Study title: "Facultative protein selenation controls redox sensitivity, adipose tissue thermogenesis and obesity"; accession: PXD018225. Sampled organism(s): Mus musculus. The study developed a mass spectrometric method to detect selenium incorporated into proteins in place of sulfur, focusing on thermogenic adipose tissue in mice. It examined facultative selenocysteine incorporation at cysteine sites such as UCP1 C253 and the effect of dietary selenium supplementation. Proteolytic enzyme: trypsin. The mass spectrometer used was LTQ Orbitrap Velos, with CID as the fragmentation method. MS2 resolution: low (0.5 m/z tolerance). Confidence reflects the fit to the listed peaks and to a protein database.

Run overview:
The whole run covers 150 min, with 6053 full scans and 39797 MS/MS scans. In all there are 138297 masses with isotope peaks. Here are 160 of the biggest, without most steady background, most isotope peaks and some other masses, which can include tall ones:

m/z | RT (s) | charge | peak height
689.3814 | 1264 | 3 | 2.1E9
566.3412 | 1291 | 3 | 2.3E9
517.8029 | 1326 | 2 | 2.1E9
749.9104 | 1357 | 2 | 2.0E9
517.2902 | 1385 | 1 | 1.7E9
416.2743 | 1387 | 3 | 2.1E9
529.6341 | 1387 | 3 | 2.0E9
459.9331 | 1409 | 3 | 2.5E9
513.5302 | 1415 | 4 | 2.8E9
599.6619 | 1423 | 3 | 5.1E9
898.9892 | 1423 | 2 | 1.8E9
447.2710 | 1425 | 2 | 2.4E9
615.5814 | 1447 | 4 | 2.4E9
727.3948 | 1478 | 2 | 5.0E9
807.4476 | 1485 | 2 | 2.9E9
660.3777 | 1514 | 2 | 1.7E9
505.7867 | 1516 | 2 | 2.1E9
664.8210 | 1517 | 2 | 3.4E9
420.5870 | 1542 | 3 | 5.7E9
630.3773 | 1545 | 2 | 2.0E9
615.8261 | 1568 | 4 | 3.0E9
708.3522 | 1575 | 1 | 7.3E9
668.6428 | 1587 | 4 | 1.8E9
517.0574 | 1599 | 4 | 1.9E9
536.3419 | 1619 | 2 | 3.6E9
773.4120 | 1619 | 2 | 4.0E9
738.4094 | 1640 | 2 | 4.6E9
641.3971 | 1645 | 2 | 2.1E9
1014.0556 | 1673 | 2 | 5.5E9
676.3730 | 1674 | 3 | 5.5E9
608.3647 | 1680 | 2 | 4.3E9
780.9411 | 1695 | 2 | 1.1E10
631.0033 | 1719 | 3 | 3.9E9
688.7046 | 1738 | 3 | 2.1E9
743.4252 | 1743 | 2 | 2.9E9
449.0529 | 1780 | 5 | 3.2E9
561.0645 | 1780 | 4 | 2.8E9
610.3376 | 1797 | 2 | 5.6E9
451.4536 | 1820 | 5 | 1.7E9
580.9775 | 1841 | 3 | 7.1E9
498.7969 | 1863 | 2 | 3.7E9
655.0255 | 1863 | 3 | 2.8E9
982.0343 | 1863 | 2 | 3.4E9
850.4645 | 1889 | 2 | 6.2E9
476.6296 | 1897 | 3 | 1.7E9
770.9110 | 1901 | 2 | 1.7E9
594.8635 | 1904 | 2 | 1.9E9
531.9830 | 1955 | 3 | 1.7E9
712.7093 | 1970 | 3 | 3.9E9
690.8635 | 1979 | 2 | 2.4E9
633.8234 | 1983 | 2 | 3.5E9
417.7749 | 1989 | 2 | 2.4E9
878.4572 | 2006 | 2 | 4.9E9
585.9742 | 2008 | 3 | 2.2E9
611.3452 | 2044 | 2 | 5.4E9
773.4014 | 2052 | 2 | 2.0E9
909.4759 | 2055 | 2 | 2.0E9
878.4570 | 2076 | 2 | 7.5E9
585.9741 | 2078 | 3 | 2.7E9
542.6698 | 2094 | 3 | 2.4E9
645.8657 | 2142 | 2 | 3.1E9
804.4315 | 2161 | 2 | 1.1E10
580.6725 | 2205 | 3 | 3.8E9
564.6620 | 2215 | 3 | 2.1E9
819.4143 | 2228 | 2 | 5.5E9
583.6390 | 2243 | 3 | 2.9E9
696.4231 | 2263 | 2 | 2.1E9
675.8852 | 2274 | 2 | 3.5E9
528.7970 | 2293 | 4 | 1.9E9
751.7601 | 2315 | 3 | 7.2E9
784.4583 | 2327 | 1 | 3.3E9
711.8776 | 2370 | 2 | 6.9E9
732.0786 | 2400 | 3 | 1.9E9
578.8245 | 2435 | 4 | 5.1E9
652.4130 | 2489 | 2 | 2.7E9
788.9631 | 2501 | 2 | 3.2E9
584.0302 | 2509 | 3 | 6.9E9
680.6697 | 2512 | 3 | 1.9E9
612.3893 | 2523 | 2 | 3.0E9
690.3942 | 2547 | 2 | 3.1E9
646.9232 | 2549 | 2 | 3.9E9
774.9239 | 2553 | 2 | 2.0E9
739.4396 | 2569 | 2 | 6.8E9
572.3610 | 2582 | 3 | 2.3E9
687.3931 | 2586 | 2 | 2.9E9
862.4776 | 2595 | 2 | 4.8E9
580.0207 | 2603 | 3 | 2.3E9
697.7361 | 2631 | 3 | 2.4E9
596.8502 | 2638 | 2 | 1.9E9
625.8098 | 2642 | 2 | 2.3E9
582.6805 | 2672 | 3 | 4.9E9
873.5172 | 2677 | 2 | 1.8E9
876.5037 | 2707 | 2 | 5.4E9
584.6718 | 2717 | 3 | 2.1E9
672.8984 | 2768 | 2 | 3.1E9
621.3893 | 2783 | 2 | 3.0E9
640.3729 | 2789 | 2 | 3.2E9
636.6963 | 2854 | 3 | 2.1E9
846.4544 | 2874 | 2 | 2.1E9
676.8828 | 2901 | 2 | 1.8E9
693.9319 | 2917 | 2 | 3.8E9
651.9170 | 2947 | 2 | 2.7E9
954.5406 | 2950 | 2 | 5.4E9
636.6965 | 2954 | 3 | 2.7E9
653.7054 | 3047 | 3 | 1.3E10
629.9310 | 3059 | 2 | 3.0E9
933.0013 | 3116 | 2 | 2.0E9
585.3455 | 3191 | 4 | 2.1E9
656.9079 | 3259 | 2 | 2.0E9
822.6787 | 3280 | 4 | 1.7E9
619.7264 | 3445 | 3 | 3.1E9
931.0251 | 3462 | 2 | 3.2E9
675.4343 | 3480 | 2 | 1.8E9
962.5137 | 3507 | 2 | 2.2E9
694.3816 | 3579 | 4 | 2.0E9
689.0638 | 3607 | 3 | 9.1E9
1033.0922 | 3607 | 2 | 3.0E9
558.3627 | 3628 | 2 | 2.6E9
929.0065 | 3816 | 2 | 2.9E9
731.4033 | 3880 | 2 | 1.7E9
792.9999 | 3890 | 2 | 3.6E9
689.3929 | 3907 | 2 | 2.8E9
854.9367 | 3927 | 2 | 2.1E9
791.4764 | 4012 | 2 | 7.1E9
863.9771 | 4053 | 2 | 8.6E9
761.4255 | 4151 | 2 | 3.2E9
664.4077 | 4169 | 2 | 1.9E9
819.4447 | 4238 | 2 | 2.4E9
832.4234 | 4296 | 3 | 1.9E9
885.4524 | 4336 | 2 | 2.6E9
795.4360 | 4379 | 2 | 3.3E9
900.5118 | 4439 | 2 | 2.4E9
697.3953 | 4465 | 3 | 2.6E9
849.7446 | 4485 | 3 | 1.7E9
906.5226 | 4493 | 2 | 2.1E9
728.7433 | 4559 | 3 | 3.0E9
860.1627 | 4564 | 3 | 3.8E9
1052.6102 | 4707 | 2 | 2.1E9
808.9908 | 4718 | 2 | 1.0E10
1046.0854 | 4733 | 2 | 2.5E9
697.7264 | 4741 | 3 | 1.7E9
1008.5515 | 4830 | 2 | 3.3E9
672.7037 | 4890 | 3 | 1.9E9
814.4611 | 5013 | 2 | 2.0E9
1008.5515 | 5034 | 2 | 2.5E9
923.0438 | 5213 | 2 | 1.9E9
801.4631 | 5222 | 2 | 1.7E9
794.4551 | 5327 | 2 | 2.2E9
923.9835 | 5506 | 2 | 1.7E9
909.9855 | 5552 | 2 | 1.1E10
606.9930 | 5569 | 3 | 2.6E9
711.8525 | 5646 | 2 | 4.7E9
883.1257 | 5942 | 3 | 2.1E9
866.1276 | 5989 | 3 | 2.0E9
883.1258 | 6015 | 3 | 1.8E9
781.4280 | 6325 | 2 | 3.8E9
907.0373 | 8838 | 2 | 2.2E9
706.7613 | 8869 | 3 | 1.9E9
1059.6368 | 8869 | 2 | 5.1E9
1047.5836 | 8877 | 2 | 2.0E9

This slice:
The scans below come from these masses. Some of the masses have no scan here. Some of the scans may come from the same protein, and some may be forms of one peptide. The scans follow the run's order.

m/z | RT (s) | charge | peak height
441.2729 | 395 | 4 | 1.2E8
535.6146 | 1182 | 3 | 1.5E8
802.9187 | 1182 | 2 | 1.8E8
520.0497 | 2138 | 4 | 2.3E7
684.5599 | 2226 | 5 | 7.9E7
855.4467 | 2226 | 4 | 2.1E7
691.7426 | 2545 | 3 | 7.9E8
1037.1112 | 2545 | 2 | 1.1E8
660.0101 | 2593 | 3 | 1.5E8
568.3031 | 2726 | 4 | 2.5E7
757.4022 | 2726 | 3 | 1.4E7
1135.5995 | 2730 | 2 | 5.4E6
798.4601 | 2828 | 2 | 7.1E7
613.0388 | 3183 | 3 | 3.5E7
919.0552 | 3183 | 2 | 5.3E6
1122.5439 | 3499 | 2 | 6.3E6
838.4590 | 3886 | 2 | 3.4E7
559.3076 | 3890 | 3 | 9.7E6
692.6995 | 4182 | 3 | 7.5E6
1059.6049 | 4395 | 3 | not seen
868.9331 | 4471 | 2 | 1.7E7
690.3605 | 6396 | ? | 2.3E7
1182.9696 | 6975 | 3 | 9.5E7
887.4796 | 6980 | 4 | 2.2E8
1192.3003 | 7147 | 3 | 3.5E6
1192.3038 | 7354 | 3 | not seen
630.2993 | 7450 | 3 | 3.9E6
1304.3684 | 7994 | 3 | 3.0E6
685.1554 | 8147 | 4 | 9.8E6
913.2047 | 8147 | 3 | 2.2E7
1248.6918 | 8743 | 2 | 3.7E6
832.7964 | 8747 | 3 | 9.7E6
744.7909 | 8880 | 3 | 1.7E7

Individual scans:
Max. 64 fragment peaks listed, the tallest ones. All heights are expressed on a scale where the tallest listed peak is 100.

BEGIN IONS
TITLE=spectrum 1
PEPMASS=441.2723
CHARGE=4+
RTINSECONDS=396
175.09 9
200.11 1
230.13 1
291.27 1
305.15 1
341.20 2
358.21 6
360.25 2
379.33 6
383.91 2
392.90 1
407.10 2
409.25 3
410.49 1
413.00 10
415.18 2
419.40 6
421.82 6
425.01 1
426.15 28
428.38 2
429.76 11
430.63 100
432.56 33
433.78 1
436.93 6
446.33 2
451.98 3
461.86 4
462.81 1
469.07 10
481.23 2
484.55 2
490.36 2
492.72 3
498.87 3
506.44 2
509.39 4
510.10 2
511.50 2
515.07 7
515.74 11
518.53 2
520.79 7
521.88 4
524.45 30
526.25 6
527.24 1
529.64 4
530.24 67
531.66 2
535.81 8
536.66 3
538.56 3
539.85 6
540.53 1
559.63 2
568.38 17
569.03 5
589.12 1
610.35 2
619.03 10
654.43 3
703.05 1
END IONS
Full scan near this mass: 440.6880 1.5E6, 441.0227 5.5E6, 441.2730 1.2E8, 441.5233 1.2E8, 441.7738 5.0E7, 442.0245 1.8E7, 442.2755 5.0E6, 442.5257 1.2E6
Fragment matches: no assignments
Candidate: no reliable match

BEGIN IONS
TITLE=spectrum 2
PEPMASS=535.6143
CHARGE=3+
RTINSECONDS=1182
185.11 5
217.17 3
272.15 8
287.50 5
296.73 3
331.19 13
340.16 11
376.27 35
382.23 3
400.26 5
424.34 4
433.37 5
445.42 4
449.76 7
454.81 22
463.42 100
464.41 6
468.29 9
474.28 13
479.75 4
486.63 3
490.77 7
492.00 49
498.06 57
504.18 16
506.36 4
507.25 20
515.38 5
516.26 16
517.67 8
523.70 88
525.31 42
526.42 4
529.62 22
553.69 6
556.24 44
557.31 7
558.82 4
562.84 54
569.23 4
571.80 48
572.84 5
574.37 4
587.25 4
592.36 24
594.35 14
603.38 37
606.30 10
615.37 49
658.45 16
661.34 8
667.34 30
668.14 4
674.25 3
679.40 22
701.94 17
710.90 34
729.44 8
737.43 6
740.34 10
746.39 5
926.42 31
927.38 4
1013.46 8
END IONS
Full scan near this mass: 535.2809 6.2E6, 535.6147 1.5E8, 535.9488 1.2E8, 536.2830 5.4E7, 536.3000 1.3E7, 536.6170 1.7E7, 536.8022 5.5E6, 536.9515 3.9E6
Fragment matches: y1 at 376.27 | y2 at 463.42 | y3 at 592.36 | y3 2+ at 296.73 | y4 at 679.40 | y4 2+ at 340.16 | y5 2+ at 433.37 | y7 2+ at 525.31 | y8 2+ at 603.38 | y9 2+ at 667.34 | y10 2+ at 710.90 | y10 3+ at 474.28 | y11 2+ at 746.39 | y11 3+ at 498.06 | b2 at 185.11 | b3 at 272.15 | b4 at 400.26 | b5 at 556.24 | b7 at 740.34 | b8 at 926.42 | b9 at 1013.46 | b9 2+ at 507.25 | b10 2+ at 571.80 | b11 2+ at 615.37 | y3-H2O at 574.37 | y4-H2O at 661.34 | y7-H2O 2+ at 516.26 | y8-H2O 2+ at 594.35 | y9-H2O 2+ at 658.45 | y10-H2O 2+ at 701.94 | y11-H2O 2+ at 737.43 | b4-H2O at 382.23 | b8-H2O 2+ at 454.81 | b10-H2O 2+ at 562.84 | b11-H2O 2+ at 606.30 | prec-H2O 3+ at 529.62 | y2 isotope at 464.41 | b5 isotope at 557.31 | b8 isotope at 927.38
Candidate: [Acetyl]-AASQRPSWSESK[TMT6plex]
Confidence: 0.99

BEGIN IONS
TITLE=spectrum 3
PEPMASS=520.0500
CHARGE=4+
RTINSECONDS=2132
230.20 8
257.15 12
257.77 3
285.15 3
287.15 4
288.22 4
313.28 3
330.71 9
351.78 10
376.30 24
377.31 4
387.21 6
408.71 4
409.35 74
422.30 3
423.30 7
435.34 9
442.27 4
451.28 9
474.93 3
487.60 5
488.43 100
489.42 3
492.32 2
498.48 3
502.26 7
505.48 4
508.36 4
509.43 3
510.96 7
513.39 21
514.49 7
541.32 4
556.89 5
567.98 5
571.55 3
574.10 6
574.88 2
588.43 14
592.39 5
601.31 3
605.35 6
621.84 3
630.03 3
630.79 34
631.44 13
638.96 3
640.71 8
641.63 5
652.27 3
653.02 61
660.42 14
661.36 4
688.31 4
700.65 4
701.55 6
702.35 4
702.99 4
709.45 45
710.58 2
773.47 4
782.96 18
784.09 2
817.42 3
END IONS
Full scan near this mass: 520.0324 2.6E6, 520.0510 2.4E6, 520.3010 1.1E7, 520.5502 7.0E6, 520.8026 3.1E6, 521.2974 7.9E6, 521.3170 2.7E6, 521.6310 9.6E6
Fragment matches: y1 at 376.30 | y2 at 513.39 | y2 2+ at 257.15 | y3 at 660.42 | y3 2+ at 330.71 | y4 at 773.47 | y8 2+ at 630.79 | b2 2+ at 351.78 | b3 at 817.42 | b3 2+ at 409.35 | b6 2+ at 588.43 | b7 2+ at 653.02 | b8 2+ at 709.45 | b9 2+ at 782.96 | y1 isotope at 377.31 | y2 isotope at 514.49 | y3 isotope at 661.36
Candidate: [TMT6plex]-K[TMT6plex]DDPNFEIFHK[TMT6plex]
Confidence: 0.99

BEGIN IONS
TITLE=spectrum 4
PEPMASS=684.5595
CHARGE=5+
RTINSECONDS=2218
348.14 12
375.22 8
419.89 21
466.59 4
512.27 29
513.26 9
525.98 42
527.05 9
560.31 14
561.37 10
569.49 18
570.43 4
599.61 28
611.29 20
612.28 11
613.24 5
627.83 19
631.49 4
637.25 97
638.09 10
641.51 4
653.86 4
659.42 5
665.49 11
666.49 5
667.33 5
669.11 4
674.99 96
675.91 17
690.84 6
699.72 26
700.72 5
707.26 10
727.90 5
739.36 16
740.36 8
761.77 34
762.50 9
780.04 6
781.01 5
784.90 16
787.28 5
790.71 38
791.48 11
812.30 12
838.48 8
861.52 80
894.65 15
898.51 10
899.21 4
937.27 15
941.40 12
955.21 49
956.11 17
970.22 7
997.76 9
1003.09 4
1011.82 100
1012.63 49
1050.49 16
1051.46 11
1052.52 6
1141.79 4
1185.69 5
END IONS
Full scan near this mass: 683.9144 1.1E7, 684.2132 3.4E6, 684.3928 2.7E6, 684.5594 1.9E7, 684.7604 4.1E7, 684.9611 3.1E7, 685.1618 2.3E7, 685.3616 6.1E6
Fragment matches: y3 at 375.22 | y4 at 512.27 | y5 at 611.29 | y6 at 739.36 | y7 at 838.48 | y7 2+ at 419.89 | y9 at 1050.49 | y9 2+ at 525.98 | y10 2+ at 569.49 | y14 2+ at 812.30 | b13 2+ at 898.51 | b13 3+ at 599.61 | b14 2+ at 955.21 | b14 3+ at 637.25 | b15 2+ at 1011.82 | b15 3+ at 674.99 | b17 2+ at 1141.79 | b17 3+ at 761.77 | b18 3+ at 790.71 | b20 3+ at 861.52 | b16 3+ or b4-H2O at 707.26 | y4 isotope at 513.26 | y6 isotope at 740.36 | y9 isotope at 1051.46
Candidate: [TMT6plex]-RPEIPTEQSREENLIPYSPDVQVHAER
Confidence: 0.99

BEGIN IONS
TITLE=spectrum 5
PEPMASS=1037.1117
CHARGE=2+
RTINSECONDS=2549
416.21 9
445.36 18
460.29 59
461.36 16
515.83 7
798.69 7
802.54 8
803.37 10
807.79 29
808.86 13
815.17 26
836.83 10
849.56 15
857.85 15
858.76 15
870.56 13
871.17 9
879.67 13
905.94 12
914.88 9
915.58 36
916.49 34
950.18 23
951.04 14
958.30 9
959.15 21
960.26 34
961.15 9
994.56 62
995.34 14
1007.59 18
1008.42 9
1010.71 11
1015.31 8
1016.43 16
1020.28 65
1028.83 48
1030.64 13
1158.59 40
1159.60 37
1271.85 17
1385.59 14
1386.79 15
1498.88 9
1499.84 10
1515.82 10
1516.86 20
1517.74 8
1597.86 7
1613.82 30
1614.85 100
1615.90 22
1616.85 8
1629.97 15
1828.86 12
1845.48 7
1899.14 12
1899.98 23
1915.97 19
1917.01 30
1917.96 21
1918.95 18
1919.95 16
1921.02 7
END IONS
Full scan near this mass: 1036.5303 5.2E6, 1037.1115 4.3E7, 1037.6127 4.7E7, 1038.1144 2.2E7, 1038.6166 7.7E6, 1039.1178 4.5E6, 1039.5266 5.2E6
Fragment matches: y4 at 460.29 | y7 at 802.54 | y11 at 1515.82 | y12 2+ at 815.17 | b2 at 445.36 | b7 at 1271.85 | b8 at 1385.59 | b9 at 1498.88 | b10 at 1613.82 | b13 at 1899.14 | b13 2+ at 950.18 | b10-H2O 2+ at 798.69 | y8 or b4 at 915.58 | y10 or b6 at 1158.59 | y4 isotope at 461.36 | b9 isotope at 1499.84
Candidate: [TMT6plex]-SQIK[TMT6plex]NEINIDTLAR
Confidence: 0.99

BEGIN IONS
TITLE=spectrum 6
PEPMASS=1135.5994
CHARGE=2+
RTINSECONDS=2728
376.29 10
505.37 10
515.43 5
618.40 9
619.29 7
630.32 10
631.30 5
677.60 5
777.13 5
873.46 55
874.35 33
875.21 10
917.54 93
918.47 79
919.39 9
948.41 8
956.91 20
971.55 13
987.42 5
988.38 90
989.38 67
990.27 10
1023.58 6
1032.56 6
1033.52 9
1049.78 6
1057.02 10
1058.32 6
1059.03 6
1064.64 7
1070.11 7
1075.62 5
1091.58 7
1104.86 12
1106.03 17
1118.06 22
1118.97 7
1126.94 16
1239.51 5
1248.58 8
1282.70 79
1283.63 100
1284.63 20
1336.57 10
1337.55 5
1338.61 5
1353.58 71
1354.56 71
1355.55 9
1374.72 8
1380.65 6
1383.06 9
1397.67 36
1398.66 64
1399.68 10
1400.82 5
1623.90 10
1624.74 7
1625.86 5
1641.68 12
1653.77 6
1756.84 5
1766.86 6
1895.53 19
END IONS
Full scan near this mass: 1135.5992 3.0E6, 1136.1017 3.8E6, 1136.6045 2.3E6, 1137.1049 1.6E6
Fragment matches: y1 at 376.29 | y2 at 505.37 | y3 at 618.40 | y5 at 917.54 | y6 at 1032.56 | y8 at 1282.70 | y9 at 1397.67 | y13 2+ at 956.91 | b2 at 515.43 | b3 at 630.32 | b5 at 873.46 | b6 at 988.38 | b9 at 1353.58 | y9-NH3 at 1380.65 | b9-NH3 at 1336.57 | b3 isotope at 631.30 | b5 isotope at 874.35 | b6 isotope at 989.38 | b9-NH3 isotope at 1337.55 | b9 isotope at 1354.56
Candidate: [TMT6plex]-ERDQDDHIDWLLEK[TMT6plex]
Confidence: 0.99

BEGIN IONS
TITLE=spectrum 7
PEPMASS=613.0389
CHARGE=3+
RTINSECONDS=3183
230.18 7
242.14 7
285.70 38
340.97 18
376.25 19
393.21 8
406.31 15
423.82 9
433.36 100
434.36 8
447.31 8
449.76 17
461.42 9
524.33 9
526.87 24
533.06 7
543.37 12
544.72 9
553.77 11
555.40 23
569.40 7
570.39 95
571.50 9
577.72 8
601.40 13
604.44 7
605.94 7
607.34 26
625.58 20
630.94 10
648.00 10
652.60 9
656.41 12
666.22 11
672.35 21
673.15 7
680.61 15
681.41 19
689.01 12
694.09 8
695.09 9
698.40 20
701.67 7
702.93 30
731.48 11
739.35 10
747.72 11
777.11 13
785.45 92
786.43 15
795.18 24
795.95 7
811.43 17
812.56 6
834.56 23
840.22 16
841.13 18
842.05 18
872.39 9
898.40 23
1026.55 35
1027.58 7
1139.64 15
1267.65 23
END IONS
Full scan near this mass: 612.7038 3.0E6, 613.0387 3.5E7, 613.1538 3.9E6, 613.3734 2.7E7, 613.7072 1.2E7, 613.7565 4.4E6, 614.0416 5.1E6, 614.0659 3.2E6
Fragment matches: y1 at 376.25 | y2 at 433.36 | y3 2+ at 285.70 | y4 at 698.40 | y5 at 811.43 | y5 2+ at 406.31 | y7 2+ at 526.87 | y9 2+ at 648.00 | b3 at 543.37 | b4 at 656.41 | b5 at 785.45 | b5 2+ at 393.21 | b6 at 898.40 | b6 2+ at 449.76 | b7 at 1026.55 | b8 at 1139.64 | b9 at 1267.65 | b10 2+ at 702.93 | b11 2+ at 731.48 | b9-H2O 2+ at 625.58 | b10-H2O 2+ at 694.09 | y3 or b8 2+ at 570.39 | prec-H2O 3+ at 607.34 | y2 isotope at 434.36 | b5 isotope at 786.43 | y5 isotope at 812.56 | b7 isotope at 1027.58
Candidate: [TMT6plex]-IAELELQLQHGK[TMT6plex]
Confidence: 0.99

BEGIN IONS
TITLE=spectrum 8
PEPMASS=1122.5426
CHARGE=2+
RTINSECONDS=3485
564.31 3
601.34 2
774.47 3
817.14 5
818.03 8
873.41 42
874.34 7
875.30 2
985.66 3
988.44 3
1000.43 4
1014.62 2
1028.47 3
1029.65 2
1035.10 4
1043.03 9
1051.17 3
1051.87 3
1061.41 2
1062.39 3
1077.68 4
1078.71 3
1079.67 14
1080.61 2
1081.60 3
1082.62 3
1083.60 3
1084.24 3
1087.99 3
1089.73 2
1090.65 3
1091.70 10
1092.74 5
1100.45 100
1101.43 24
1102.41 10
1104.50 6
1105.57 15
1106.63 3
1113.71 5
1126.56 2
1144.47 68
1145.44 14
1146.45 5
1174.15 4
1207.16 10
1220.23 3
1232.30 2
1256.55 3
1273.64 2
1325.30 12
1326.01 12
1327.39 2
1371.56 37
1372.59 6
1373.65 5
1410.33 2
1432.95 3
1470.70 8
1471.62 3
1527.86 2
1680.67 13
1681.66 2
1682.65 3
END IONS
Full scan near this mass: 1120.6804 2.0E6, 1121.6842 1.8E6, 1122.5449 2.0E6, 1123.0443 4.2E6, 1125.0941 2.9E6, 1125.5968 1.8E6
Fragment matches: y8 at 873.41 | y9 at 988.44 | y11 at 1144.47 | y14 at 1470.70 | y16 at 1680.67 | b4 at 564.31 | b6 at 774.47 | b9 at 1100.45 | b11 at 1256.55 | b12 at 1371.56 | y11-H2O at 1126.56 | y8 isotope at 874.34 | b9 isotope at 1101.43 | y11 isotope at 1145.44 | b12 isotope at 1372.59 | y14 isotope at 1471.62 | y16 isotope at 1681.66
Candidate: [Acetyl]-TTYRPLPNDGVDLAASC[Nethylmaleimide]GAR
Confidence: 0.99

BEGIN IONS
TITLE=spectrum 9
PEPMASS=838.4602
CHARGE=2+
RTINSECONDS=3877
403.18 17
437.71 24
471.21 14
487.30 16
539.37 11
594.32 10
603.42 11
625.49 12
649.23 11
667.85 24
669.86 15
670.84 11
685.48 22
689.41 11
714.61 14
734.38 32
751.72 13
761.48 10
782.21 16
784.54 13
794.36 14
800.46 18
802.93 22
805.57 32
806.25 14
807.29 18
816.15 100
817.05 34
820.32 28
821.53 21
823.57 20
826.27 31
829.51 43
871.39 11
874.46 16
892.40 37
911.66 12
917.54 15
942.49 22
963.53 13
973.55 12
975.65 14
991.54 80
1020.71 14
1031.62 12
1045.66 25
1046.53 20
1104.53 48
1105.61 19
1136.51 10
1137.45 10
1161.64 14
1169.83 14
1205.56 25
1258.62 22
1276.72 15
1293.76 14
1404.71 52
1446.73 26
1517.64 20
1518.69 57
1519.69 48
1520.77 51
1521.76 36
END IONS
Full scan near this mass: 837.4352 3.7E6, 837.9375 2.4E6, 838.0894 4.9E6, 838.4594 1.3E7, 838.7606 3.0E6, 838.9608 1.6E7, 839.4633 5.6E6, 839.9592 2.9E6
Fragment matches: y4 at 471.21 | y6 at 685.48 | y7 at 784.54 | y8 at 871.39 | y9 at 942.49 | y10 at 1105.61 | b3 at 734.38 | b4 at 805.57 | b5 at 892.40 | b6 at 991.54 | b7 at 1104.53 | b8 at 1205.56 | b9 at 1276.72 | b10 at 1404.71 | b5-H2O at 874.46 | b6-H2O at 973.55 | b9-H2O at 1258.62 | a6 at 963.53 | prec-H2O 2+ at 829.51
Candidate: [TMT6plex]-C[Nethylmaleimide]LYASVLTAQPR
Confidence: 0.99

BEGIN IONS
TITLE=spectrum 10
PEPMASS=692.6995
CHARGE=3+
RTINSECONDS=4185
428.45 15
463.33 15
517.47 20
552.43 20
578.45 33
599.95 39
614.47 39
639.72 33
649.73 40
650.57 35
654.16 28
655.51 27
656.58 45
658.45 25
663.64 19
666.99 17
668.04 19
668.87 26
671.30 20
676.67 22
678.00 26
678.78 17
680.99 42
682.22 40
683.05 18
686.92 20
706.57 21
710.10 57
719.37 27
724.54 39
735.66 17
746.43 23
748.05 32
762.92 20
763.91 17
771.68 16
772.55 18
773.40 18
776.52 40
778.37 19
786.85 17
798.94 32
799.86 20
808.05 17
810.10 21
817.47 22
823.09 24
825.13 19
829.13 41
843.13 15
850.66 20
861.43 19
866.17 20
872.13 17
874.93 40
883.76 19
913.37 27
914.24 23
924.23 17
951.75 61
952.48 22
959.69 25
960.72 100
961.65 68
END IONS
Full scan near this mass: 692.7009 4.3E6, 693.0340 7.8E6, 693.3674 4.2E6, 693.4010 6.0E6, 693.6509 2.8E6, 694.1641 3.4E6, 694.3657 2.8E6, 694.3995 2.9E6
Fragment matches: y10 2+ at 710.10 | y12 2+ at 825.13 | b2 at 428.45 | b4 at 658.45 | b5 at 772.55 | b8 2+ at 614.47 | b10 2+ at 735.66 | b13 2+ at 951.75 | prec-H2O 3+ at 686.92
Candidate: [TMT6plex]-VVTENC[Nethylmaleimide]NLLEEFRR
Confidence: 0.90

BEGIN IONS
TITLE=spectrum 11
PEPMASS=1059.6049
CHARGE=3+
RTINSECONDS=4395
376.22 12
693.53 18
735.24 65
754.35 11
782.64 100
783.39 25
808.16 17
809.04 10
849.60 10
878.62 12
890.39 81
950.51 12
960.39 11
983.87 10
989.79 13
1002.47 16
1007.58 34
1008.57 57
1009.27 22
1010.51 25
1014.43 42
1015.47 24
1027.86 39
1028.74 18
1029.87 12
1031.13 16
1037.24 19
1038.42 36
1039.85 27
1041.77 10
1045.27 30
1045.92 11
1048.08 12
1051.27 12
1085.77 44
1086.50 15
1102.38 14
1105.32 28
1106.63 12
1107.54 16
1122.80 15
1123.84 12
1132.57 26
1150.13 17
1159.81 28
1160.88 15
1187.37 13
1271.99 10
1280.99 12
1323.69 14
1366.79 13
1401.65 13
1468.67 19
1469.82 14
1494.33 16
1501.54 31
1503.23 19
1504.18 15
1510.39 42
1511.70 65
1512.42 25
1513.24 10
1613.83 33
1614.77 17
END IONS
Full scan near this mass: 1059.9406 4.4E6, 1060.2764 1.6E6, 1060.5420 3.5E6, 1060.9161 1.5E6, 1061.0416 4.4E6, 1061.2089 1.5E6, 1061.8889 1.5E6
Compared with scan 5, the neutral mass is about 1103.58 Da heavier. Shared peaks include scan 5's b10 and b13 2+. Shifted by that mass, divided by the ion's charge: that scan's y12 2+ to 1366.79 (y19 2+ here).
Fragment matches: y1 at 376.22 | y5 at 878.62 | y6 at 1007.58 | y11 2+ at 782.64 | y15 2+ at 1010.51 | y19 2+ at 1366.79 | b8 2+ at 693.53 | b10 at 1613.83 | b13 2+ at 950.51 | b14 2+ at 1027.86 | b15 2+ at 1085.77 | b16 2+ at 1150.13 | b18 2+ at 1280.99 | b20 2+ at 1401.65 | y7 or y17-H2O 2+ at 1122.80 | b10 isotope at 1614.77
Candidate: [TMT6plex]-SQIK[TMT6plex]NEINIDTLARDEFNLQK[TMT6plex]
Confidence: 0.99

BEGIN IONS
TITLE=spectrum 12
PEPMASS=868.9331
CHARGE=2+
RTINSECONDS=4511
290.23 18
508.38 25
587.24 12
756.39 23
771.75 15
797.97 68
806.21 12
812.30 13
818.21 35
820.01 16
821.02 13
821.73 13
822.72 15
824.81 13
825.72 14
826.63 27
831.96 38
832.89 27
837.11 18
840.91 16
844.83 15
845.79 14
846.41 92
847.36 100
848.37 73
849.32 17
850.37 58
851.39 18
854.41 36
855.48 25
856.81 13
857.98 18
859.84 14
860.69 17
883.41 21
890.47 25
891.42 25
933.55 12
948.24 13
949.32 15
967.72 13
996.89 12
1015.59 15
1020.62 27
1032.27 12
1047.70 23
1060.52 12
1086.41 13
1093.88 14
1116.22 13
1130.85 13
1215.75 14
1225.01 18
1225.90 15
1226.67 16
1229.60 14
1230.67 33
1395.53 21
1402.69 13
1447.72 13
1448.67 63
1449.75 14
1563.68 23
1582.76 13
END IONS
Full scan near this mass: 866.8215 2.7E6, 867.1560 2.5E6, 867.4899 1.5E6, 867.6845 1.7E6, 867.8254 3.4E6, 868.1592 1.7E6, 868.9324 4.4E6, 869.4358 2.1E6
Fragment matches: no assignments
Candidate: unassigned

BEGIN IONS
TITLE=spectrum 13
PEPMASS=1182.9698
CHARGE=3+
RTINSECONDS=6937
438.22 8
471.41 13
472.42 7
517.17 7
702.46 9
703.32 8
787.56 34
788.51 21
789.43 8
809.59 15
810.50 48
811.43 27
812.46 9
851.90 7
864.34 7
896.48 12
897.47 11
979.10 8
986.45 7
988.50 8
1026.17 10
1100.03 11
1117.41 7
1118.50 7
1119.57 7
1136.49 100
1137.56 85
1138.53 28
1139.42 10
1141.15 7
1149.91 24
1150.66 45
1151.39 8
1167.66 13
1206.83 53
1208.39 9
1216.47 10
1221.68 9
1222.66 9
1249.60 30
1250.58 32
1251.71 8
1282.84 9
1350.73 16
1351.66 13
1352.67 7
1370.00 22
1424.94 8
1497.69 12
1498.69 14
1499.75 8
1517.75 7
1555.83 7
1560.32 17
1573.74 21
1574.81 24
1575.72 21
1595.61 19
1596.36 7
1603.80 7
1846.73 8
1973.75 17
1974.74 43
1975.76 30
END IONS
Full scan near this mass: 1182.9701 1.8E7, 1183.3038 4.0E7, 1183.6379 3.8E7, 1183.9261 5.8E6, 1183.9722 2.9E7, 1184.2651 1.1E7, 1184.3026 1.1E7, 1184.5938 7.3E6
Fragment matches: y8 at 810.50 | y11 at 1136.49 | y12 at 1249.60 | y15 at 1573.74 | y15 2+ at 787.56 | y16 2+ at 851.90 | y26 2+ at 1370.00 | y30 2+ at 1595.61 | b2 at 471.41 | b5 at 809.59 | b6 at 896.48 | b9 at 1221.68 | b10 at 1350.73 | b11 at 1497.69 | b16 at 1973.75 | b18 2+ at 1100.03 | b19 2+ at 1149.91 | y11-H2O at 1118.50 | y15-H2O at 1555.83 | y8 isotope at 811.43 | y11 isotope at 1137.56 | b10 isotope at 1351.66 | b11 isotope at 1498.69 | y15 isotope at 1574.81
Candidate: [TMT6plex]-QIPLQSPDLEFGSGFQPQVLPTQPSPVAPSR
Confidence: 0.90

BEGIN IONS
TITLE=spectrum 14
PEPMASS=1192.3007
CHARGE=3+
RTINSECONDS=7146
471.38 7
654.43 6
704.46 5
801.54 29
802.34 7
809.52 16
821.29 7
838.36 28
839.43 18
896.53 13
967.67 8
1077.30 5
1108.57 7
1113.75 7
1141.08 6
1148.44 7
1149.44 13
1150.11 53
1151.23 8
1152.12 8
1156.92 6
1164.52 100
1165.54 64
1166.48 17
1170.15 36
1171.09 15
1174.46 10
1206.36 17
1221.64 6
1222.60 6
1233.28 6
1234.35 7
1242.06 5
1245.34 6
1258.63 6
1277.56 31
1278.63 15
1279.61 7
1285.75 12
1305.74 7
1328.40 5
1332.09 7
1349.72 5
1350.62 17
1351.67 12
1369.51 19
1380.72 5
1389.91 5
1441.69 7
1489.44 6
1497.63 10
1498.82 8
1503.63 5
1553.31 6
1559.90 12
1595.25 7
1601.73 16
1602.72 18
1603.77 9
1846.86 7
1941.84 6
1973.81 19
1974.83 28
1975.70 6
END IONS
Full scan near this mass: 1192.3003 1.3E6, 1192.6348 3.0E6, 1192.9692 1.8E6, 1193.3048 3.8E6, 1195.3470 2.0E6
Fragment matches: y8 at 838.36 | y11 at 1164.52 | y12 at 1277.56 | y15 at 1601.73 | y15 2+ at 801.54 | y18 2+ at 967.67 | b5 at 809.52 | b6 at 896.53 | b8 at 1108.57 | b9 at 1221.64 | b10 at 1350.62 | b11 at 1497.63 | b16 at 1973.81 | b19 2+ at 1149.44 | b20 2+ at 1206.36 | b23 2+ at 1369.51 | b28 2+ at 1595.25 | y8-NH3 at 821.29 | y8 isotope at 839.43 | y11 isotope at 1165.54 | y12 isotope at 1278.63 | b10 isotope at 1351.67 | b11 isotope at 1498.82 | y15 isotope at 1602.72 | b16 isotope at 1974.83
Candidate: [TMT6plex]-QIPLQSPDLEFGSGFQPQVLPTQPSPVAPS[Formyl]R
Confidence: 0.35
Other possibilities: anything else (0.65)

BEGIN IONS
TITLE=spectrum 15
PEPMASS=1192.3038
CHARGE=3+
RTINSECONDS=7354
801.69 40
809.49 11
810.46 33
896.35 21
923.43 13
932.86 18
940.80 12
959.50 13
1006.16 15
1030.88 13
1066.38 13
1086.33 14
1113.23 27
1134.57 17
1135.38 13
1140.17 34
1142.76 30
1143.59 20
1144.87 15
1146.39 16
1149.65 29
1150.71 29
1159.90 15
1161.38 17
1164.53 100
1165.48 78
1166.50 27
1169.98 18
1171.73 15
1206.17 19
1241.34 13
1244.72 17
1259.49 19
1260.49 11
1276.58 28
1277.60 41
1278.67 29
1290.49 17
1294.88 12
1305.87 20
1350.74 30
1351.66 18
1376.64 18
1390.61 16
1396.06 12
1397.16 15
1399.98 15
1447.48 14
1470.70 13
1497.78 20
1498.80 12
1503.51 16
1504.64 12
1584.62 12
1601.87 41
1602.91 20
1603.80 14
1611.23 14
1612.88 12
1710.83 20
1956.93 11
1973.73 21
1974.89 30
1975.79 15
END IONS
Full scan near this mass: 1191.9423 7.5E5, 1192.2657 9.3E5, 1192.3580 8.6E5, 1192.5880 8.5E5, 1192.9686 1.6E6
Fragment matches: y8 at 810.46 | y11 at 1164.53 | y12 at 1277.60 | y13 at 1376.64 | y15 at 1601.87 | y15 2+ at 801.69 | y21 2+ at 1113.23 | b5 at 809.49 | b6 at 896.35 | b10 at 1350.74 | b11 at 1497.78 | b15 2+ at 923.43 | b19 2+ at 1149.65 | b20 2+ at 1206.17 | y11 isotope at 1165.48 | y12 isotope at 1278.67 | b10 isotope at 1351.66 | b11 isotope at 1498.80 | y15 isotope at 1602.91
Candidate: [TMT6plex]-QIPLQSPDLEFGSGFQPQVLPT[Formyl]QPSPVAPSR
Confidence: 0.30
Other possibilities: anything else (0.70)

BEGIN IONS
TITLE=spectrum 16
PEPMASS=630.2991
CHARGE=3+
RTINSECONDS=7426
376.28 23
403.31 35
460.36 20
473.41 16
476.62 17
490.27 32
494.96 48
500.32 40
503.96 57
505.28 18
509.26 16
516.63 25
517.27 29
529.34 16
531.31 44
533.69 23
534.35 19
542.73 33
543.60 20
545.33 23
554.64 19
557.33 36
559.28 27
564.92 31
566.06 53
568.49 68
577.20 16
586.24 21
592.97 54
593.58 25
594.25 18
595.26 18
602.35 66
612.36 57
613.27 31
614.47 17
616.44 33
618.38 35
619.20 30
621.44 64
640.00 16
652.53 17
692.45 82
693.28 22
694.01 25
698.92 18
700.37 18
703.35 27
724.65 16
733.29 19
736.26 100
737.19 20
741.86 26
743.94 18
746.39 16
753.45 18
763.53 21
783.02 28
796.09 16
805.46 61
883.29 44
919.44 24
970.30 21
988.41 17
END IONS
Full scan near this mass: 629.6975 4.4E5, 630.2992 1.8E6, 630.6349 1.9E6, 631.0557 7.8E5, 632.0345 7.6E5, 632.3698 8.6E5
Fragment matches: y2 at 403.31 | y3 at 490.27 | y4 at 621.44 | y5 at 736.26 | y6 at 883.29 | y7 at 970.30 | y8 2+ at 542.73 | b3 at 545.33 | b4 at 692.45 | b5 at 805.46 | b6 at 919.44 | b6 2+ at 460.36 | b7 2+ at 503.96 | b10 2+ at 700.37 | b11 2+ at 743.94 | b7-H2O 2+ at 494.96 | b8-H2O 2+ at 568.49 | b4 isotope at 693.28 | y5 isotope at 737.19
Candidate: [TMT6plex]-ISDFLNSFDMSC[Nethylmaleimide]R
Confidence: 0.99

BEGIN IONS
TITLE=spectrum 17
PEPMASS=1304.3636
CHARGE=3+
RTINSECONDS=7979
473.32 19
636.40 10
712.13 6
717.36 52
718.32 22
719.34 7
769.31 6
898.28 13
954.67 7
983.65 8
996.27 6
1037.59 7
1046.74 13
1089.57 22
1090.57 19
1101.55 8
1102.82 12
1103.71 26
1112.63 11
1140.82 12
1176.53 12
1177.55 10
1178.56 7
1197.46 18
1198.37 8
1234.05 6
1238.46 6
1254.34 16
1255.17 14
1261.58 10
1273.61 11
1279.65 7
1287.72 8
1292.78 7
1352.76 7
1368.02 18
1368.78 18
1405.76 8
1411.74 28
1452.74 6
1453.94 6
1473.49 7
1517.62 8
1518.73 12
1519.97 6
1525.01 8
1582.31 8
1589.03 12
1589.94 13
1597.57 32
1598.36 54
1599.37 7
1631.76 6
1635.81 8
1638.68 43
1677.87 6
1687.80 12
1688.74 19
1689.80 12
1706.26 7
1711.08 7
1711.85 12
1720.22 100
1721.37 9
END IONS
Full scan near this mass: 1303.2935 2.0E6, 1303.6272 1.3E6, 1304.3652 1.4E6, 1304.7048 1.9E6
Fragment matches: y2 at 473.32 | y3 at 636.40 | y7 at 1089.57 | y8 at 1176.53 | y11 at 1518.73 | y12 at 1631.76 | y13 at 1688.74 | y24 2+ at 1405.76 | y28 2+ at 1597.57 | b5 at 717.36 | b9 at 1101.55 | b10 at 1238.46 | b16 2+ at 898.28 | b17 2+ at 954.67 | b21 2+ at 1140.82 | b22 2+ at 1197.46 | b23 2+ at 1254.34 | b25 2+ at 1368.02 | b26 2+ at 1411.74 | b28 2+ at 1525.01 | b30 2+ at 1638.68 | b31 2+ at 1720.22 | y9-H2O at 1273.61 | y28-H2O 2+ at 1589.03 | b19-H2O 2+ at 1046.74 | b5 isotope at 718.32 | y8 isotope at 1177.55 | y13 isotope at 1689.80
Candidate: [TMT6plex]-AAETDPGMVHLALGSDLTTLGLNLN[Deamidated]SPENLYPK[TMT6plex]
Confidence: 0.55
Other possibilities: [TMT6plex]-AAETDPGMVHLALGSDLTTLGLN[Deamidated]LNSPENLYPK[TMT6plex] (0.30); anything else (0.15)

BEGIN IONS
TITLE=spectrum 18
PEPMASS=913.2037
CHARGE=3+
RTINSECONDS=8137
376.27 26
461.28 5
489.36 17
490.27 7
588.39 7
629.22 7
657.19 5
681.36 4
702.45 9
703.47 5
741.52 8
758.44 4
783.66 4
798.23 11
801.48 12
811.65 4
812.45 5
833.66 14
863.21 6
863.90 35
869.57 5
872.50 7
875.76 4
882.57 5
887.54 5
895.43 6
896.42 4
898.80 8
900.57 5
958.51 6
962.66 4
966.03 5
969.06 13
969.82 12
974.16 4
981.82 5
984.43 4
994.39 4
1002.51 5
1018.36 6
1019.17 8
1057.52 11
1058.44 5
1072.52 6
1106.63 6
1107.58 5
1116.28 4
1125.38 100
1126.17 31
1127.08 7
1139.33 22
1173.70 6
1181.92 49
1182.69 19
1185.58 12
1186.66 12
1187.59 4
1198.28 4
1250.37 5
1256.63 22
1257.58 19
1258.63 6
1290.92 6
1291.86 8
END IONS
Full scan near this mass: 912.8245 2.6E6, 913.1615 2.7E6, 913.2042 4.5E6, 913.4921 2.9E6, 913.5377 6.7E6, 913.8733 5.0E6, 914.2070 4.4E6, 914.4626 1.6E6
Fragment matches: y1 at 376.27 | y2 at 489.36 | y3 at 588.39 | y4 at 702.45 | y5 at 801.48 | y6 at 872.50 | y8 at 1072.52 | b5 at 758.44 | b6 at 887.54 | b7 at 958.51 | b8 at 1057.52 | b9 at 1185.58 | b13 2+ at 798.23 | b14 2+ at 833.66 | b17 2+ at 969.06 | b20 2+ at 1125.38 | b21 2+ at 1181.92 | b10 or y10 at 1256.63 | y2 isotope at 490.27 | y4 isotope at 703.47 | b8 isotope at 1058.44
Candidate: [TMT6plex]-NTLVTEAVQAPQLAAEAVNVIK[TMT6plex]
Confidence: 0.99

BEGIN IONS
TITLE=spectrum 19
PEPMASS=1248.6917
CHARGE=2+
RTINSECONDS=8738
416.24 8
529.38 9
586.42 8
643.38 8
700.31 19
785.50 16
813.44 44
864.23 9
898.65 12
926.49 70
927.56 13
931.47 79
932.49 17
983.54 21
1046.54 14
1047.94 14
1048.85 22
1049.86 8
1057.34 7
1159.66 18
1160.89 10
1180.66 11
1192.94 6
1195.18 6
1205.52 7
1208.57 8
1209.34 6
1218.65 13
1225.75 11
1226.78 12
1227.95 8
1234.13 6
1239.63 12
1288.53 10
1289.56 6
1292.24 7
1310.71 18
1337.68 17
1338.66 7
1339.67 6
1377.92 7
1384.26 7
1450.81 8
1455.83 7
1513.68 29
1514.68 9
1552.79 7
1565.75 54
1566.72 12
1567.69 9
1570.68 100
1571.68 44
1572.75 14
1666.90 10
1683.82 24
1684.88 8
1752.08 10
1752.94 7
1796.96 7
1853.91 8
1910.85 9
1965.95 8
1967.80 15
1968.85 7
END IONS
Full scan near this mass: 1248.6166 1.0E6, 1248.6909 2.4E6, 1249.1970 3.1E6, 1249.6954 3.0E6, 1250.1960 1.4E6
Fragment matches: y8 at 931.47 | y9 at 1046.54 | y10 at 1159.66 | y11 at 1288.53 | y13 at 1513.68 | y14 at 1570.68 | y15 at 1683.82 | y16 at 1796.96 | y17 at 1853.91 | y18 at 1910.85 | b2 at 416.24 | b3 at 529.38 | b4 at 586.42 | b5 at 643.38 | b6 at 700.31 | b7 at 813.44 | b8 at 926.49 | b9 at 983.54 | b11 at 1208.57 | b12 at 1337.68 | b13 at 1450.81 | b14 at 1565.75 | b15 at 1666.90 | b17 at 1965.95 | y14-H2O at 1552.79 | a7 at 785.50 | a11 at 1180.66 | prec-H2O 2+ at 1239.63 | y8 isotope at 932.49 | y11 isotope at 1289.56 | b12 isotope at 1338.66 | y13 isotope at 1514.68 | b14 isotope at 1566.72 | y14 isotope at 1571.68 | y15 isotope at 1684.88
Candidate: [TMT6plex]-EGLGGGLIGPQELDTWLVGTVR
Confidence: 0.99

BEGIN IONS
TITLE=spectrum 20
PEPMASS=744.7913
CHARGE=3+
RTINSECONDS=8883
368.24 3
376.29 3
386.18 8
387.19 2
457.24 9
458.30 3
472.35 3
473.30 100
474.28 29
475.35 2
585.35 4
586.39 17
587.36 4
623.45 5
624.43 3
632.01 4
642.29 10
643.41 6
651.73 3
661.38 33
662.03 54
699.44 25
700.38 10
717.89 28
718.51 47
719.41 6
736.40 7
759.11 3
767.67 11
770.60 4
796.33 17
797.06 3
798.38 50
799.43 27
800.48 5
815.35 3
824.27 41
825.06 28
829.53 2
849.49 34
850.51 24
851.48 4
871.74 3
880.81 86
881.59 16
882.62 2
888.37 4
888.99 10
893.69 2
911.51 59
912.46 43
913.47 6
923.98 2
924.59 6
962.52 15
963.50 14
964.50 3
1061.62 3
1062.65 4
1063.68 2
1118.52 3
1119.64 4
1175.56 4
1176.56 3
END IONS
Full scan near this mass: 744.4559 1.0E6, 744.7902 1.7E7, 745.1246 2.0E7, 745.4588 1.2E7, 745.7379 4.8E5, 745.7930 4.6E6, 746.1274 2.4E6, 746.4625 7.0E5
Fragment matches: y1 at 376.29 | y2 at 473.30 | y3 at 586.39 | y4 at 699.44 | y5 at 798.38 | b7 at 1061.62 | b10 2+ at 717.89 | b11 2+ at 767.67 | b12 2+ at 824.27 | b13 2+ at 880.81 | y2 isotope at 474.28 | y3 isotope at 587.36 | y4 isotope at 700.38 | y5 isotope at 799.43
Candidate: [TMT6plex]-M[Oxidation]MMVLPLLIFVLLPK[TMT6plex]
Confidence: 0.50
Other possibilities: [TMT6plex]-MMM[Oxidation]VLPLLIFVLLPK[TMT6plex] (0.15); [TMT6plex]-MM[Oxidation]MVLPLLIFVLLPK[TMT6plex] (0.15); anything else (0.20)

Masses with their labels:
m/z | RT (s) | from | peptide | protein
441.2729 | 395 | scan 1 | not assigned | -
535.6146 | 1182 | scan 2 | [Acetyl]-AASQRPSWSESK[TMT6plex] | Tmem126b
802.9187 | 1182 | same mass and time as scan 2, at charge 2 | [Acetyl]-AASQRPSWSESK[TMT6plex] | Tmem126b
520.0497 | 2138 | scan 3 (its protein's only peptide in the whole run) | [TMT6plex]-K[TMT6plex]DDPNFEIFHK[TMT6plex] | Col28a1 (rests on one peptide)
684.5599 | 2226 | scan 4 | [TMT6plex]-RPEIPTEQSREENLIPYSPDVQVHAER | Emc1
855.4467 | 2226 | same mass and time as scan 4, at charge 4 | [TMT6plex]-RPEIPTEQSREENLIPYSPDVQVHAER | Emc1
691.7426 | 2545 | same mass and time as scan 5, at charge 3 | [TMT6plex]-SQIK[TMT6plex]NEINIDTLAR | Emc1
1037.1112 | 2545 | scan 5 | [TMT6plex]-SQIK[TMT6plex]NEINIDTLAR | Emc1
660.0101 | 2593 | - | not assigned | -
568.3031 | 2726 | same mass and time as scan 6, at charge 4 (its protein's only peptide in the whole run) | [TMT6plex]-ERDQDDHIDWLLEK[TMT6plex] | Vps41 (rests on one peptide)
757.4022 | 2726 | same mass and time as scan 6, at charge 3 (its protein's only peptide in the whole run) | [TMT6plex]-ERDQDDHIDWLLEK[TMT6plex] | Vps41 (rests on one peptide)
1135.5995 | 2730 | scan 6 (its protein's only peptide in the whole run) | [TMT6plex]-ERDQDDHIDWLLEK[TMT6plex] | Vps41 (rests on one peptide)
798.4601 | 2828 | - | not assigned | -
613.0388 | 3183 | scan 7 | [TMT6plex]-IAELELQLQHGK[TMT6plex] | Focad
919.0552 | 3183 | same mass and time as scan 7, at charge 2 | [TMT6plex]-IAELELQLQHGK[TMT6plex] | Focad
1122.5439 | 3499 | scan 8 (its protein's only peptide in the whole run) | [Acetyl]-TTYRPLPNDGVDLAASC[Nethylmaleimide]GAR | Sipa1l3 (rests on one peptide)
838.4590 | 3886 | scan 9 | [TMT6plex]-C[Nethylmaleimide]LYASVLTAQPR | Eef2
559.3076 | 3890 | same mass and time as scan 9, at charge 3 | [TMT6plex]-C[Nethylmaleimide]LYASVLTAQPR | Eef2
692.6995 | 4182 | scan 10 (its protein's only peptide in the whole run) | [TMT6plex]-VVTENC[Nethylmaleimide]NLLEEFRR | Ttc3 (rests on one peptide)
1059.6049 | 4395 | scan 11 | [TMT6plex]-SQIK[TMT6plex]NEINIDTLARDEFNLQK[TMT6plex] | Emc1
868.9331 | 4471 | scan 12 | not assigned | -
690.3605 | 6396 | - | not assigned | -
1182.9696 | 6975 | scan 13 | [TMT6plex]-QIPLQSPDLEFGSGFQPQVLPTQPSPVAPSR | Emc1
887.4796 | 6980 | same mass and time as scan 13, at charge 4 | [TMT6plex]-QIPLQSPDLEFGSGFQPQVLPTQPSPVAPSR | Emc1
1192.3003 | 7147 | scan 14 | [TMT6plex]-QIPLQSPDLEFGSGFQPQVLPTQPSPVAPS[Formyl]R (only a guess) | Emc1, if the peptide is right
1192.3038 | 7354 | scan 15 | [TMT6plex]-QIPLQSPDLEFGSGFQPQVLPT[Formyl]QPSPVAPSR (only a guess) | Emc1, if the peptide is right
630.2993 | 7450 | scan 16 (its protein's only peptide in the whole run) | [TMT6plex]-ISDFLNSFDMSC[Nethylmaleimide]R | Brk1 (rests on one peptide)
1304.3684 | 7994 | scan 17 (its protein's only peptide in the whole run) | [TMT6plex]-AAETDPGMVHLALGSDLTTLGLNLN[Deamidated]SPENLYPK[TMT6plex] (site uncertain) | Cnot2 (rests on one peptide)
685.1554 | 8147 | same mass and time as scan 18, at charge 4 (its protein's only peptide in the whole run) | [TMT6plex]-NTLVTEAVQAPQLAAEAVNVIK[TMT6plex] | Dkc1 (rests on one peptide)
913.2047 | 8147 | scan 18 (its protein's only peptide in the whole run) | [TMT6plex]-NTLVTEAVQAPQLAAEAVNVIK[TMT6plex] | Dkc1 (rests on one peptide)
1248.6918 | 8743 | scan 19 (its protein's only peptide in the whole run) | [TMT6plex]-EGLGGGLIGPQELDTWLVGTVR | Acbd4 (rests on one peptide)
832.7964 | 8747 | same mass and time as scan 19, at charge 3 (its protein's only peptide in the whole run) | [TMT6plex]-EGLGGGLIGPQELDTWLVGTVR | Acbd4 (rests on one peptide)
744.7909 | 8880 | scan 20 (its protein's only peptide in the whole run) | [TMT6plex]-M[Oxidation]MMVLPLLIFVLLPK[TMT6plex] (site uncertain) | Emc7 (rests on one peptide)

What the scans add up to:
- Scans 4, 5, 11 and 13: 4 peptides of ER membrane protein complex subunit 1 (Emc1, Q8C7X2). These scans cover residues 259-289, 518-538 and 886-912 of its 997 residues. Scans 14 and 15 may belong here too.